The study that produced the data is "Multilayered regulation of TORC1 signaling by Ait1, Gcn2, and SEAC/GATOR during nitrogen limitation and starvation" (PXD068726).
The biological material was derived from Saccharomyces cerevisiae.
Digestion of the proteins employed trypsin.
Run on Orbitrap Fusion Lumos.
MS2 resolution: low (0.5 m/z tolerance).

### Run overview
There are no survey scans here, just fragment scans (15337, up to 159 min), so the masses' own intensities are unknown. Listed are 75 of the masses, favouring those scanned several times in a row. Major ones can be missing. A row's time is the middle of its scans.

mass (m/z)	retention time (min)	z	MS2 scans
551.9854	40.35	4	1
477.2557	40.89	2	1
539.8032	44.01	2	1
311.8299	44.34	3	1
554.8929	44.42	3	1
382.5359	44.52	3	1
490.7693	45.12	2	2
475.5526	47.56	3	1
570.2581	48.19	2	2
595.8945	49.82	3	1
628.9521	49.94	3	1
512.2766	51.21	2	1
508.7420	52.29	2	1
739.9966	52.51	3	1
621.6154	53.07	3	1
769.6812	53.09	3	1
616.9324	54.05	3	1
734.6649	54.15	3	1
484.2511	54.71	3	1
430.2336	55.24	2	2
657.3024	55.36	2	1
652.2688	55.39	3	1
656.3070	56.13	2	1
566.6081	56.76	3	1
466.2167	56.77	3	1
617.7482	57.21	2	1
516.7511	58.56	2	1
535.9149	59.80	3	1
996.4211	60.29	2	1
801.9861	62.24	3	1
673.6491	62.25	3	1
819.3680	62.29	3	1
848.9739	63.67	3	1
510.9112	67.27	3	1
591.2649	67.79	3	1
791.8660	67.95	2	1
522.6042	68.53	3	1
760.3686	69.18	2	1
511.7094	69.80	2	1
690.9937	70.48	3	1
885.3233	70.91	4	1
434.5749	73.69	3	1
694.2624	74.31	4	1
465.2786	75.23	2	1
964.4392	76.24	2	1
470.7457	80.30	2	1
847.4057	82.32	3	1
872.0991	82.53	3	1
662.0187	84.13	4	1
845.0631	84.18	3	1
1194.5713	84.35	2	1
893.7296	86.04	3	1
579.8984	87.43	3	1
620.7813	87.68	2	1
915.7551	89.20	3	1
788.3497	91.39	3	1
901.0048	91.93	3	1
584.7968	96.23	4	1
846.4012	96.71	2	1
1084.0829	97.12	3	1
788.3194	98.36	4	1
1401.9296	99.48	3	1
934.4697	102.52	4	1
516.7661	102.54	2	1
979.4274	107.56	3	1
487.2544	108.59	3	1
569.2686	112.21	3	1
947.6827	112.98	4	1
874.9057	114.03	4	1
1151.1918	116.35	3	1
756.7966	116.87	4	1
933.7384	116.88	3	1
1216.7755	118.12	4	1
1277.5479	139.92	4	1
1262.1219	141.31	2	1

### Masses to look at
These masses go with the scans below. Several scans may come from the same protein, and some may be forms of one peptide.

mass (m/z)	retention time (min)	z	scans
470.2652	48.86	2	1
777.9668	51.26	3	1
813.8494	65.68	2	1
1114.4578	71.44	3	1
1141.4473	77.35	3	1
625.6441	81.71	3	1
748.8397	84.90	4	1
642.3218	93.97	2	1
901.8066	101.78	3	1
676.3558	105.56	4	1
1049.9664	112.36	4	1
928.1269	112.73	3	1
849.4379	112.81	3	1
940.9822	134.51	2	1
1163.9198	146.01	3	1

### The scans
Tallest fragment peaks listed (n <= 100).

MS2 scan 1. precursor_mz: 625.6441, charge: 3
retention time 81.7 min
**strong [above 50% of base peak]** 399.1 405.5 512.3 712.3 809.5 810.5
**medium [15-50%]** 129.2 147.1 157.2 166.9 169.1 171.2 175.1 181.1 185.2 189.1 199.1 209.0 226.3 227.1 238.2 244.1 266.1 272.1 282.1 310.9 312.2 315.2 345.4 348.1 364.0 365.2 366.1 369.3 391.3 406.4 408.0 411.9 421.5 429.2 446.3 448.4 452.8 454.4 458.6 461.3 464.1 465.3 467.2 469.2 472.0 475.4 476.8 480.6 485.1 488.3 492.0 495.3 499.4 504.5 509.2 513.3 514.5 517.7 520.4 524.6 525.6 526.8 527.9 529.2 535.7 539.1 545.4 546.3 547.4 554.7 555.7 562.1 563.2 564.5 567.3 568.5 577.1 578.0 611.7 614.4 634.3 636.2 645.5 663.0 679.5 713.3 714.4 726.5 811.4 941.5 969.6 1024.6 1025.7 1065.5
Peak annotations: y1-18 at 157.2, y1 at 175.1, b2 at 189.1, b3-18 at 272.1, y2 at 312.2, y3 at 399.1, y7^2+ at 405.5, b5 at 488.3, y4 at 512.3, y4 M+1 at 513.3, b12-98^2+ at 577.1, y12-98^2+ at 645.5, y6 at 712.3, y6 M+1 at 713.3, y7 at 809.5, y7 M+1 at 810.5, y9 at 1024.6, y9 M+1 at 1025.7
Putative peptide: STTPTS(ph)PVSQPSIISHR
How sure: 0.80
Alternatives: STT(ph)PTSPVSQPSIISHR (prob. 0.10)
Too few site-determining ions to place the modification firmly.

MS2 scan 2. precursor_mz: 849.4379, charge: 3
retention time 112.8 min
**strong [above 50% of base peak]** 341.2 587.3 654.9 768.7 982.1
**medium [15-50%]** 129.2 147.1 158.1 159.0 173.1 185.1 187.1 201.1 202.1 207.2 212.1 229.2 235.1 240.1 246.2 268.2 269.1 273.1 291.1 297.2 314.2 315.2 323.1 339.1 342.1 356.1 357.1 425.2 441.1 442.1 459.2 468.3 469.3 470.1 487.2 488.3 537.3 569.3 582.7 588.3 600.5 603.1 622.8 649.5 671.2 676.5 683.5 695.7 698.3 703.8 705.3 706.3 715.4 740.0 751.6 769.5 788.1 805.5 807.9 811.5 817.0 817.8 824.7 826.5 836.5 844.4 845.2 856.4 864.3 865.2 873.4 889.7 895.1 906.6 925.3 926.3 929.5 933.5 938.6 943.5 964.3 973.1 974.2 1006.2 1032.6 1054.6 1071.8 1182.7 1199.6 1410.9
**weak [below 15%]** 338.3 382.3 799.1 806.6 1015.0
Peak annotations: y1-18 at 129.2, y1 at 147.1, a2 at 173.1, b2 at 201.1, y2-17 at 229.2, y2 at 246.2, b3-18 at 297.2, b5-18 at 469.3, b5 at 487.2, y5 at 587.3, y5 M+1 at 588.3, y10^2+ or b6 at 600.5, y18-98^3+ at 654.9, y12^2+ at 705.3, y6 at 715.4, y13-98^2+ at 740.0, y14-98^2+ at 768.7, precursor-98^3+ at 817.0, y14^2+ at 817.8, y7 at 844.4, y17-98^2+ at 925.3, y16^2+ at 938.6, y8 at 943.5, y17^2+ at 974.2, y9-17 at 1054.6, y10 at 1199.6
Putative peptide: ISNATIAEIGS(ph)PLQQVEKPDEVK
How sure: 0.99

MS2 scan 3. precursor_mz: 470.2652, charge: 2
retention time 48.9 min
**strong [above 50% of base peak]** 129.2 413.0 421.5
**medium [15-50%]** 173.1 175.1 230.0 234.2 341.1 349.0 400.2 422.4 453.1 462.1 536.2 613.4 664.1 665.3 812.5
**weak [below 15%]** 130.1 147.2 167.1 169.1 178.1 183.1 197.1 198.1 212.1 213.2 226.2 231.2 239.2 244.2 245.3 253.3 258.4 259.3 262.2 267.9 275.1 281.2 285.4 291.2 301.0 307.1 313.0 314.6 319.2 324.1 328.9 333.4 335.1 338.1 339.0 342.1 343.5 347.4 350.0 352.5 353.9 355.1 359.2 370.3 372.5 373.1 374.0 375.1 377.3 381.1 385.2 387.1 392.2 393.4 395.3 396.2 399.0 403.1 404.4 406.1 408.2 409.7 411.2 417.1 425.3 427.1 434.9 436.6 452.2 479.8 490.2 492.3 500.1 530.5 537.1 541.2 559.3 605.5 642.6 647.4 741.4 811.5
Peak annotations: y1-18 at 129.2, y1 at 147.2, y2 at 234.2, b2-17 at 259.3, y3 or a3 at 335.1, b5 at 605.5, y7 at 811.5
Putative peptide: KFSIETSK
How sure: 0.90

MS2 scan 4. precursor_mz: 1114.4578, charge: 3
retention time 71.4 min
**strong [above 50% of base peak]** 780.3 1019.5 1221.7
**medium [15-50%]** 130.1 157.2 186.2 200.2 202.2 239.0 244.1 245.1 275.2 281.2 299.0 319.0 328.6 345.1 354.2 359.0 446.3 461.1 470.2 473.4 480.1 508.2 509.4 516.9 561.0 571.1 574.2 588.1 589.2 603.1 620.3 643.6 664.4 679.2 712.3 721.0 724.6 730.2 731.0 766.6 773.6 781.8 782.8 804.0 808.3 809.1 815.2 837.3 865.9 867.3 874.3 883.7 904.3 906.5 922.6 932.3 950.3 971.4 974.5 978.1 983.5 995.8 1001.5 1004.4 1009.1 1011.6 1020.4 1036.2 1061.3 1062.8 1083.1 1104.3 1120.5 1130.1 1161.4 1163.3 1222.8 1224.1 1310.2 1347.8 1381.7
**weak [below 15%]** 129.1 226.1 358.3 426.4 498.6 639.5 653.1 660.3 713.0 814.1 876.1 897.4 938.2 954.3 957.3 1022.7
Peak annotations: y1-18 at 129.1, y1-17 at 130.1, y3 at 359.0, y4 at 446.3, y11^2+ at 561.0, y6 at 620.3, y8 at 808.3, y17^2+ at 883.7, y9 at 922.6, b9-18 at 971.4, y10-18 at 1001.5, y10 at 1019.5, y10 M+1 at 1020.4, y20^2+ at 1062.8, y11 at 1120.5, y12 at 1221.7, y12 M+1 at 1222.8
Putative peptide: DANDNDTNENDDENISTNETTPNSTSSSPDK
How sure: 0.90

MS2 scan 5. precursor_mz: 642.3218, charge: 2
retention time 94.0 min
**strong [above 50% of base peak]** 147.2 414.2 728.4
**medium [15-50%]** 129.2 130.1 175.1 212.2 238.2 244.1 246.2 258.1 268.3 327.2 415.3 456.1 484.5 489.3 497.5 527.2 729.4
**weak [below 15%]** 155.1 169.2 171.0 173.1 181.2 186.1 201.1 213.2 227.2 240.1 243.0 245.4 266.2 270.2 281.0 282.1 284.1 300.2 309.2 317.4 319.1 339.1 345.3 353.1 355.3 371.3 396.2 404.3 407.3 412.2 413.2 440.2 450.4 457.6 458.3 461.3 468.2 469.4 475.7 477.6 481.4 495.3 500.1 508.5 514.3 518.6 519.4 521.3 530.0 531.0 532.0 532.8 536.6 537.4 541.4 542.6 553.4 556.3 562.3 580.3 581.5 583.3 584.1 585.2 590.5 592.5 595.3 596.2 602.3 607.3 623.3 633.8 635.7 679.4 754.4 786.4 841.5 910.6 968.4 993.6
Peak annotations: y1-18 at 129.2, y1 or a2 at 147.2, b2 at 175.1, y2 at 246.2, b3-18 at 258.1, y3-17 at 300.2, y3 at 317.4, b4-98 at 345.3, y4-18 at 396.2, y4 at 414.2, y4 M+1 at 415.3, b5-98 at 458.3, y5 at 527.2, b5 at 556.3, y7 at 728.4, y7 M+1 at 729.4, y8 at 841.5, y9-98 at 910.6
Putative peptide: SSTS(ph)LSNLPAVK
How sure: 0.95

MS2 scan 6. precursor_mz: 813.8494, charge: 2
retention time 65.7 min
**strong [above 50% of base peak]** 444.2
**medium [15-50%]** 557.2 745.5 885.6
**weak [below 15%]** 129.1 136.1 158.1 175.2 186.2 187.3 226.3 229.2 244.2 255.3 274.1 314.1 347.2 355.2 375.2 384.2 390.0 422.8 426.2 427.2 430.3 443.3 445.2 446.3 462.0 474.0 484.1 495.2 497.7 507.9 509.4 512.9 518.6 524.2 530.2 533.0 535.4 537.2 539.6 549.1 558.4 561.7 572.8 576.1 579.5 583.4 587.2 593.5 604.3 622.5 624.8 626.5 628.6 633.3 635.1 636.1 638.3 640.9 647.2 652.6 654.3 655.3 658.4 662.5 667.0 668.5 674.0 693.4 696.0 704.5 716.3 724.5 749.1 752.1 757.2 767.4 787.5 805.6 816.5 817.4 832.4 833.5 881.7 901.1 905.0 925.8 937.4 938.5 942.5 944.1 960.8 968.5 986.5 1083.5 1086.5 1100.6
Peak annotations: a3 or y1-17 at 158.1, y1 at 175.2, b3 at 186.2, y3 at 347.2, y4-17 at 427.2, y4 at 444.2, y4 M+1 at 445.2, y6 at 658.4, y7 at 745.5, y8 at 816.5, y9-98 at 885.6, y10-98 at 986.5, y11-98 at 1100.6
Putative peptide: GGAENNTS(ph)ASTLPGDR
How sure: 0.85
Alternatives: GGAENNT(ph)SASTLPGDR (prob. 0.15)
Too few site-determining ions to place the modification firmly.

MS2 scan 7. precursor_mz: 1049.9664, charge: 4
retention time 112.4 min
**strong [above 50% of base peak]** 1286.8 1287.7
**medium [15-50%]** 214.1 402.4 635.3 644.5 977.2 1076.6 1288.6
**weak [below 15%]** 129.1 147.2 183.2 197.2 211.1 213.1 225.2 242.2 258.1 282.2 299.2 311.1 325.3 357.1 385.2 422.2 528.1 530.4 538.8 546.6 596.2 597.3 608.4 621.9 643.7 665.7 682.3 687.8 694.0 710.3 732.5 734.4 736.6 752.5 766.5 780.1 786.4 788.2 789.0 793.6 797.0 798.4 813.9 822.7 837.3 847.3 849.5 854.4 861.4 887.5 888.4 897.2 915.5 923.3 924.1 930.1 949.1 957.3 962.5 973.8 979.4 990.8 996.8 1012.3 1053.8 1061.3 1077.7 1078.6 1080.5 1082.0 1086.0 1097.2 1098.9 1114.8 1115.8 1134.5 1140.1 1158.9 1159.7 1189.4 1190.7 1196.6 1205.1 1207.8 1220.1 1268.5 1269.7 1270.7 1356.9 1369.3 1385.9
Peak annotations: y1 at 147.2, a2 at 214.1, b2-17 at 225.2, b2 at 242.2, b3-17 at 282.2, b3 at 299.2, y3 at 402.4, y9^2+ at 538.8, y6 at 732.5, b15^2+ at 797.0, y7 at 861.4, b8-18 at 888.4, y8 at 962.5, y9 at 1076.6, y9 M+1 at 1077.7, y11 at 1286.8, y11 M+1 at 1287.7, y12 at 1385.9
Putative peptide: QLGPPFEHASNNDNAGDT(ph)EAES(ph)LQEVPLNTETNDVRK
How sure: 0.45
Alternatives: QLGPPFEHAS(ph)NNDNAGDTEAES(ph)LQEVPLNTETNDVRK (prob. 0.35); QLGPPFEHAS(ph)NNDNAGDT(ph)EAESLQEVPLNTETNDVRK (prob. 0.10)
Too few site-determining ions to place the modification firmly.

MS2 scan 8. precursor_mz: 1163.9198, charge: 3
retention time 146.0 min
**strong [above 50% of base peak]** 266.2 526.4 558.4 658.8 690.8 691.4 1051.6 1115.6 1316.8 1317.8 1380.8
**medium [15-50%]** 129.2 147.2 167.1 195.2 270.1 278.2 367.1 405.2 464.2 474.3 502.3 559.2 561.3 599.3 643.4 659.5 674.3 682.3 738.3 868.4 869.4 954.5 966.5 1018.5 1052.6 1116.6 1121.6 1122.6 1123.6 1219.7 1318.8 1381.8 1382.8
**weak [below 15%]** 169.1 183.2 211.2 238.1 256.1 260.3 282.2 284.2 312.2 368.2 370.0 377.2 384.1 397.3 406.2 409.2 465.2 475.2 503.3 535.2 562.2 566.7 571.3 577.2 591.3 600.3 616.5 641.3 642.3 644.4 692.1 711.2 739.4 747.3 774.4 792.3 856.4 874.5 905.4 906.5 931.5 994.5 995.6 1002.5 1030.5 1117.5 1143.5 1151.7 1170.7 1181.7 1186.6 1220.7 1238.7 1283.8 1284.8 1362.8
Peak annotations: y1-18 at 129.2, y1 at 147.2, b2-18 at 169.1, y2 at 260.3, b3-98 at 270.1, b4-98 at 367.1, b5-98 at 464.2, y10^2+ at 558.4, b6-98 at 561.3, b6-18 at 641.3, y6 at 643.4, y6 M+1 at 644.4, b7-18 at 738.3, b7-18 M+1 at 739.4, y7 at 774.4, b9-98 at 868.4, b9-98 M+1 at 869.4, b9 at 966.5, y9 at 1018.5, y10 at 1115.6, y10 M+1 at 1116.6, b12-98 at 1151.7, y11 at 1186.6, y12 at 1283.8, b13 or y13-18 at 1362.8, y13 at 1380.8, y13 M+1 at 1381.8
Putative peptide: GET(ph)PPPPPLPSVLSSSTDGVIPPAPPM(ox)MPASQIK at M+1
How sure: 0.75
Alternatives: GET(ph)PPPPPLPSVLSSSTDGVIPPAPPMM(ox)PASQIK at M+1 (prob. 0.20)
Too few site-determining ions to place the modification firmly.

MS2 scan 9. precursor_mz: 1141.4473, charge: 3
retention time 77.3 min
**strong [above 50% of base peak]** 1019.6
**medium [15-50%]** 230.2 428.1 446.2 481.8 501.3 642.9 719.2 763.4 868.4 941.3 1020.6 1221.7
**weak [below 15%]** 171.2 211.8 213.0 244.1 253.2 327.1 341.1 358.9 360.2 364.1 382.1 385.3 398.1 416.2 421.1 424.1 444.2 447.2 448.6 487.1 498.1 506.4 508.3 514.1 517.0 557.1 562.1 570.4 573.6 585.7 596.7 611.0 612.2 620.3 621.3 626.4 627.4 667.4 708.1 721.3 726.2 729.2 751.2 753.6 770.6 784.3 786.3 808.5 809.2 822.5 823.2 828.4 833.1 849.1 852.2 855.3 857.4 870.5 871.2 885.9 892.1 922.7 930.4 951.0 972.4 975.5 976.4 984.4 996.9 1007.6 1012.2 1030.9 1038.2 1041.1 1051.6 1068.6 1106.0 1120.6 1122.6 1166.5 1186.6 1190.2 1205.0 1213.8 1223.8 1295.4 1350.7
Peak annotations: y2-18 at 244.1, y3-18 at 341.1, b4-18 at 398.1, b4 at 416.2, y4 at 446.2, y4 M+1 at 447.2, y6 at 620.3, y7 at 721.3, b7-17 at 729.2, y8 at 808.5, b17-98^2+ at 930.4, b9-17 at 972.4, y10 at 1019.6, y10 M+1 at 1020.6, y11 at 1120.6, y13 at 1350.7
Putative peptide: DANDNDTNENDDENIS(ph)TNETTPNSTSSSPDK at M+1
How sure: 0.45
Alternatives: DANDNDTNENDDENIST(ph)NETTPNSTSSSPDK at M+1 (prob. 0.30); DANDNDT(ph)NENDDENISTNETTPNSTSSSPDK at M+1 (prob. 0.10); something unlisted (prob. 0.15)
Too few site-determining ions to place the modification firmly.

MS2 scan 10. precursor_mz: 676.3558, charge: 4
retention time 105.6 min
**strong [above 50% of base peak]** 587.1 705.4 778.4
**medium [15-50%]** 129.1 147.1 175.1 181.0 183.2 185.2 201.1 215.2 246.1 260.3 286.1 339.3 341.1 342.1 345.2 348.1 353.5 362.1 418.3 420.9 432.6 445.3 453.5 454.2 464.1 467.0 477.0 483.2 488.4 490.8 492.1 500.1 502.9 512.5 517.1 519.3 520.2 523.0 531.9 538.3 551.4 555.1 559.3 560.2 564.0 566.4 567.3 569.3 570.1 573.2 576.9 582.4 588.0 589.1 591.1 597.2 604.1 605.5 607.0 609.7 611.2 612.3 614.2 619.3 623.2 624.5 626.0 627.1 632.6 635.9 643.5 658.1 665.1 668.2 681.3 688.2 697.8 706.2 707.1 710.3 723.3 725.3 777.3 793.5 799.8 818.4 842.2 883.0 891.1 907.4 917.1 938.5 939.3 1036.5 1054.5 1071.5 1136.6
Relative to scan 2, the neutral mass is about 156.10 Da heavier. Recurring here: that scan's y1, y2, y5 and y12^2+.
Peak annotations: a1 or y1-18 at 129.1, y1 at 147.1, y2 at 246.1, b3-98 at 339.3, y13^3+ at 500.1, y5 at 587.1, y5 M+1 at 588.0, y12^2+ at 705.4, b6 at 723.3, b7-18 at 818.4, b8 at 907.4, b9-98 at 938.5, b9 at 1036.5, y9 at 1071.5
Putative peptide: RIS(ph)NATIAEIGSPLQQVEKPDEVK
How sure: 0.90
Alternatives: RISNAT(ph)IAEIGSPLQQVEKPDEVK (prob. 0.05)
Too few site-determining ions to place the modification firmly.

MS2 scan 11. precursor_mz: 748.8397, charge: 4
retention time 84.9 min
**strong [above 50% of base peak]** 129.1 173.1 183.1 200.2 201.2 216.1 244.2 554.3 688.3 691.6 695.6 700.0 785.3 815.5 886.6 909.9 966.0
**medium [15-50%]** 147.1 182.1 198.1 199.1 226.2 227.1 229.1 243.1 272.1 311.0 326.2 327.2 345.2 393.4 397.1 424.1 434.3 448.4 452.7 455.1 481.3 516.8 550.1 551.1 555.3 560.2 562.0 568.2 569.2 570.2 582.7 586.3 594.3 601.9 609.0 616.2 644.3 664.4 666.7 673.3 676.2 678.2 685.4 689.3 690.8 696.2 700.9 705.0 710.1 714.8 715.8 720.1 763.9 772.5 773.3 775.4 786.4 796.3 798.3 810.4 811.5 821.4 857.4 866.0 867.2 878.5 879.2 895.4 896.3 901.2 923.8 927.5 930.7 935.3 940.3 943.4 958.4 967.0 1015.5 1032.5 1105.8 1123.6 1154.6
Peak annotations: y1-18 at 129.1, y1 at 147.1, a2 at 200.2, y2-18 at 226.2, y2 at 244.2, y3 at 345.2, y8^2+ at 452.7, y4-18 at 455.1, y9^2+ at 516.8, y6 at 688.3, y6 M+1 at 689.3, y7 at 775.4, y14-98^2+ at 821.4, b16^2+ at 923.8, y16-98^2+ at 935.3, y9-17 at 1015.5, y9 at 1032.5, b21-98^2+ or y20-98^2+ at 1154.6
Putative peptide: QVGSSKPEVIDLDT(ph)ES(ph)DQESTNKTPK
How sure: 0.80
Alternatives: QVGSS(ph)KPEVIDLDTES(ph)DQESTNKTPK (prob. 0.10)
Too few site-determining ions to place the modification firmly.

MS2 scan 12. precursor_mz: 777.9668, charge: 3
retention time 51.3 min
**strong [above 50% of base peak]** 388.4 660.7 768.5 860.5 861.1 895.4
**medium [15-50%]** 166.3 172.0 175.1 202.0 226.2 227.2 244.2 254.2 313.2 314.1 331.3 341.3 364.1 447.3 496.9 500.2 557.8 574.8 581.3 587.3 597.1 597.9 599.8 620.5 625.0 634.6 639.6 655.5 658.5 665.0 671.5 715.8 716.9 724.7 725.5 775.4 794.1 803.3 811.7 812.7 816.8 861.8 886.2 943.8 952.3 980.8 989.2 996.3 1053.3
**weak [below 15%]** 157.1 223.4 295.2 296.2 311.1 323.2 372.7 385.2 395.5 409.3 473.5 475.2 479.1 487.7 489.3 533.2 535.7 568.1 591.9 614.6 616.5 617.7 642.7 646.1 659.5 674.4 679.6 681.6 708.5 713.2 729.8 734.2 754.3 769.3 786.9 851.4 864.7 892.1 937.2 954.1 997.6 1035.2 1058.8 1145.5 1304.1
Peak annotations: y2^2+ or b3^2+ at 166.3, y1 at 175.1, b2-18 at 226.2, b2 at 244.2, b3-18 or y2-18 at 313.2, b3-17 or y2-17 at 314.1, y2 at 331.3, y6^2+ at 388.4, y11^2+ at 660.7, b14-98^2+ at 729.8, y13^2+ at 768.5, y6 at 775.4, y14^2+ at 811.7, y15^2+ at 860.5, b18-98^2+ or y17-98^2+ at 952.3
Putative peptide: ENSNS(ph)PSSEGNEEDEAEDRR at M+1
How sure: 0.80
Alternatives: ENS(ph)NSPSSEGNEEDEAEDRR at M+1 (prob. 0.15)
Too few site-determining ions to place the modification firmly.

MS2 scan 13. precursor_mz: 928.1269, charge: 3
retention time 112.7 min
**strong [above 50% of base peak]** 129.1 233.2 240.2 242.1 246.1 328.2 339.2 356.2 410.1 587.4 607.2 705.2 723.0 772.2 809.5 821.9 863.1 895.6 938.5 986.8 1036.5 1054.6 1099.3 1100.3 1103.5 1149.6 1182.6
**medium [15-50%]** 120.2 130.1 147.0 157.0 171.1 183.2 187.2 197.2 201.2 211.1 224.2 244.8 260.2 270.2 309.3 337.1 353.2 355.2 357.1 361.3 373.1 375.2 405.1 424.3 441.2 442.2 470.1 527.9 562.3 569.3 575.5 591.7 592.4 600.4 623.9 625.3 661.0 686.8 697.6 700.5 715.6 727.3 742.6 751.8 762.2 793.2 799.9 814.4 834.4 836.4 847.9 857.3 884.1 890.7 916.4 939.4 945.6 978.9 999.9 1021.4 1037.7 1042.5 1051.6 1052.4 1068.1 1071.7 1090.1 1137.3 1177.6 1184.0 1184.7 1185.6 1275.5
Compared with scan 10, the neutral mass is about 79.96 Da heavier. Shared peaks include that scan's b9, y1, y2, y5 and y9.
Peak annotations: a1 or y1-18 at 129.1, y1 at 147.0, a2 at 242.1, y2 at 246.1, b2 at 270.2, y3 at 375.2, y5 at 587.4, y6 at 715.6, b7 at 836.4, precursor-98^3+ at 895.6, y16^2+ or b9-98 at 938.5, b9 at 1036.5, b9 M+1 at 1037.7, y9 at 1071.7, b10 at 1149.6
Putative peptide: RIS(ph)NATIAEIGS(ph)PLQQVEKPDEVK
How sure: 0.70
Alternatives: RISNAT(ph)IAEIGS(ph)PLQQVEKPDEVK (prob. 0.30)
Too few site-determining ions to place the modification firmly.

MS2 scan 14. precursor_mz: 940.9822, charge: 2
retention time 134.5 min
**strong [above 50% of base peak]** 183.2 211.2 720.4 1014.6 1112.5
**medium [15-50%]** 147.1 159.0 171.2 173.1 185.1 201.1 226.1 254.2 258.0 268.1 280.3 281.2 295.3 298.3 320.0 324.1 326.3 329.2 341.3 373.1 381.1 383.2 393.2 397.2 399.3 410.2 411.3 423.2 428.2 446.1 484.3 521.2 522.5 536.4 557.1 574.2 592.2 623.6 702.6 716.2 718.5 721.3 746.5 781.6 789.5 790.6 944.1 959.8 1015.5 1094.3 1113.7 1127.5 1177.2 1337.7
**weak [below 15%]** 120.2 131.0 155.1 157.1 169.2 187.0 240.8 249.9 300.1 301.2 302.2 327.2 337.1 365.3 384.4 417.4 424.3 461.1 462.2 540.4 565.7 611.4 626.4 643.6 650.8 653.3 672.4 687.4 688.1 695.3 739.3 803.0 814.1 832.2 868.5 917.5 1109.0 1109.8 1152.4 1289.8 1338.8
Peak annotations: imm F at 120.2, a2 at 131.0, y1 at 147.1, b2 at 159.0, b3 at 258.0, b4-18 at 341.3, y3 at 423.2, b5-18 at 428.2, b5 at 446.1, y4 at 536.4, y12^2+ at 718.5, y6 at 720.4, y6 M+1 at 721.3, y7-98 at 789.5, y7-98 M+1 at 790.6, y8-98 at 917.5, y9-98 at 1014.6, y9 at 1112.5, y9 M+1 at 1113.7, y10-98 at 1127.5, y12-98 at 1337.7
Putative peptide: SAVTSPLLPQS(ph)PSLFEK
How sure: 0.98

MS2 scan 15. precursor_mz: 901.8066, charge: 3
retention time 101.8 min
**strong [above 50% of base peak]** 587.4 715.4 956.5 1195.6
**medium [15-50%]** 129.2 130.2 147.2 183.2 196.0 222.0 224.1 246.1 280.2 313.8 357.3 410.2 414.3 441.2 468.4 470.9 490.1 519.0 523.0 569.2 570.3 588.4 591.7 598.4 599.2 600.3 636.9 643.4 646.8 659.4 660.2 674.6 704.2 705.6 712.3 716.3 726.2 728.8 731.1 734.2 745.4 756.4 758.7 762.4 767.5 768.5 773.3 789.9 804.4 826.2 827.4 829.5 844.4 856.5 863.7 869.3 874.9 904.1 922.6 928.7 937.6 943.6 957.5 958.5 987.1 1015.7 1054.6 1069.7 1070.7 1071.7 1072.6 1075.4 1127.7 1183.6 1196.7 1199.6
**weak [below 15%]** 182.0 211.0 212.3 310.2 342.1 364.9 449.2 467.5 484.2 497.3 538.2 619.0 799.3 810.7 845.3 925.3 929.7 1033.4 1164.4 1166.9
Peak annotations: a1 or y1-18 at 129.2, y1 at 147.2, y2 at 246.1, b3 at 357.3, y4 at 490.1, y5 at 587.4, y5 M+1 at 588.4, b12-98^2+ at 598.4, b6 at 643.4, y12^2+ at 705.6, y6 at 715.4, y6 M+1 at 716.3, b7 at 756.4, b15-98^2+ at 767.5, y14-98^2+ at 768.5, b8 at 827.4, y7 at 844.4, y7 M+1 at 845.3, y8 at 943.6, b9 at 956.5, b9 M+1 at 957.5, b10 at 1069.7, b10 M+1 at 1070.7, b12-98 at 1195.6, b12-98 M+1 at 1196.7, y10 at 1199.6
Putative peptide: RISNATIAEIGS(ph)PLQQVEKPDEVK at M+1
How sure: 0.99

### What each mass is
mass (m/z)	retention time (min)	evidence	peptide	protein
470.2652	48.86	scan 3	KFSIETSK	LSC2
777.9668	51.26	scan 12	ENSNS(ph)PSSEGNEEDEAEDRR at M+1 (site uncertain)	BNI1
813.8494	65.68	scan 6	GGAENNTS(ph)ASTLPGDR (site uncertain)	BNI1
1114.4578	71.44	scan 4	DANDNDTNENDDENISTNETTPNSTSSSPDK	LAM5
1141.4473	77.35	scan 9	DANDNDTNENDDENIS(ph)TNETTPNSTSSSPDK at M+1 (site uncertain)	LAM5
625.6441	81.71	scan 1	STTPTS(ph)PVSQPSIISHR (site uncertain)	LAM5
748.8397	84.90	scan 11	QVGSSKPEVIDLDT(ph)ES(ph)DQESTNKTPK (site uncertain)	RFC1
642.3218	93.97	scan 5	SSTS(ph)LSNLPAVK	YBT1
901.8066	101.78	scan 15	RISNATIAEIGS(ph)PLQQVEKPDEVK at M+1	LAM5
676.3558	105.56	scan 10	RIS(ph)NATIAEIGSPLQQVEKPDEVK (site uncertain)	LAM5
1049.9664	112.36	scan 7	QLGPPFEHASNNDNAGDT(ph)EAES(ph)LQEVPLNTETNDVRK (site uncertain)	LAM5
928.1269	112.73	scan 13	RIS(ph)NATIAEIGS(ph)PLQQVEKPDEVK (site uncertain)	LAM5
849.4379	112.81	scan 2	ISNATIAEIGS(ph)PLQQVEKPDEVK	LAM5
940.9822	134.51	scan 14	SAVTSPLLPQS(ph)PSLFEK	BNI1
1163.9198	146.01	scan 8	GET(ph)PPPPPLPSVLSSSTDGVIPPAPPM(ox)MPASQIK at M+1 (site uncertain)	BNI1

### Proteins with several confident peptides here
- Scans 1, 2, 4, 7, 9, 10, 13 and 15: 5 peptides of Membrane-anchored lipid-binding protein LAM5 (LAM5, P43560). These scans cover residues 22-58, 108-124, 138-161 and 344-374 of its 674 residues.
- Scans 6, 8, 12 and 14: 4 peptides of Protein BNI1 (BNI1, P41832). These scans cover residues 318-333, 1300-1350 and 1779-1798 of its 1953 residues.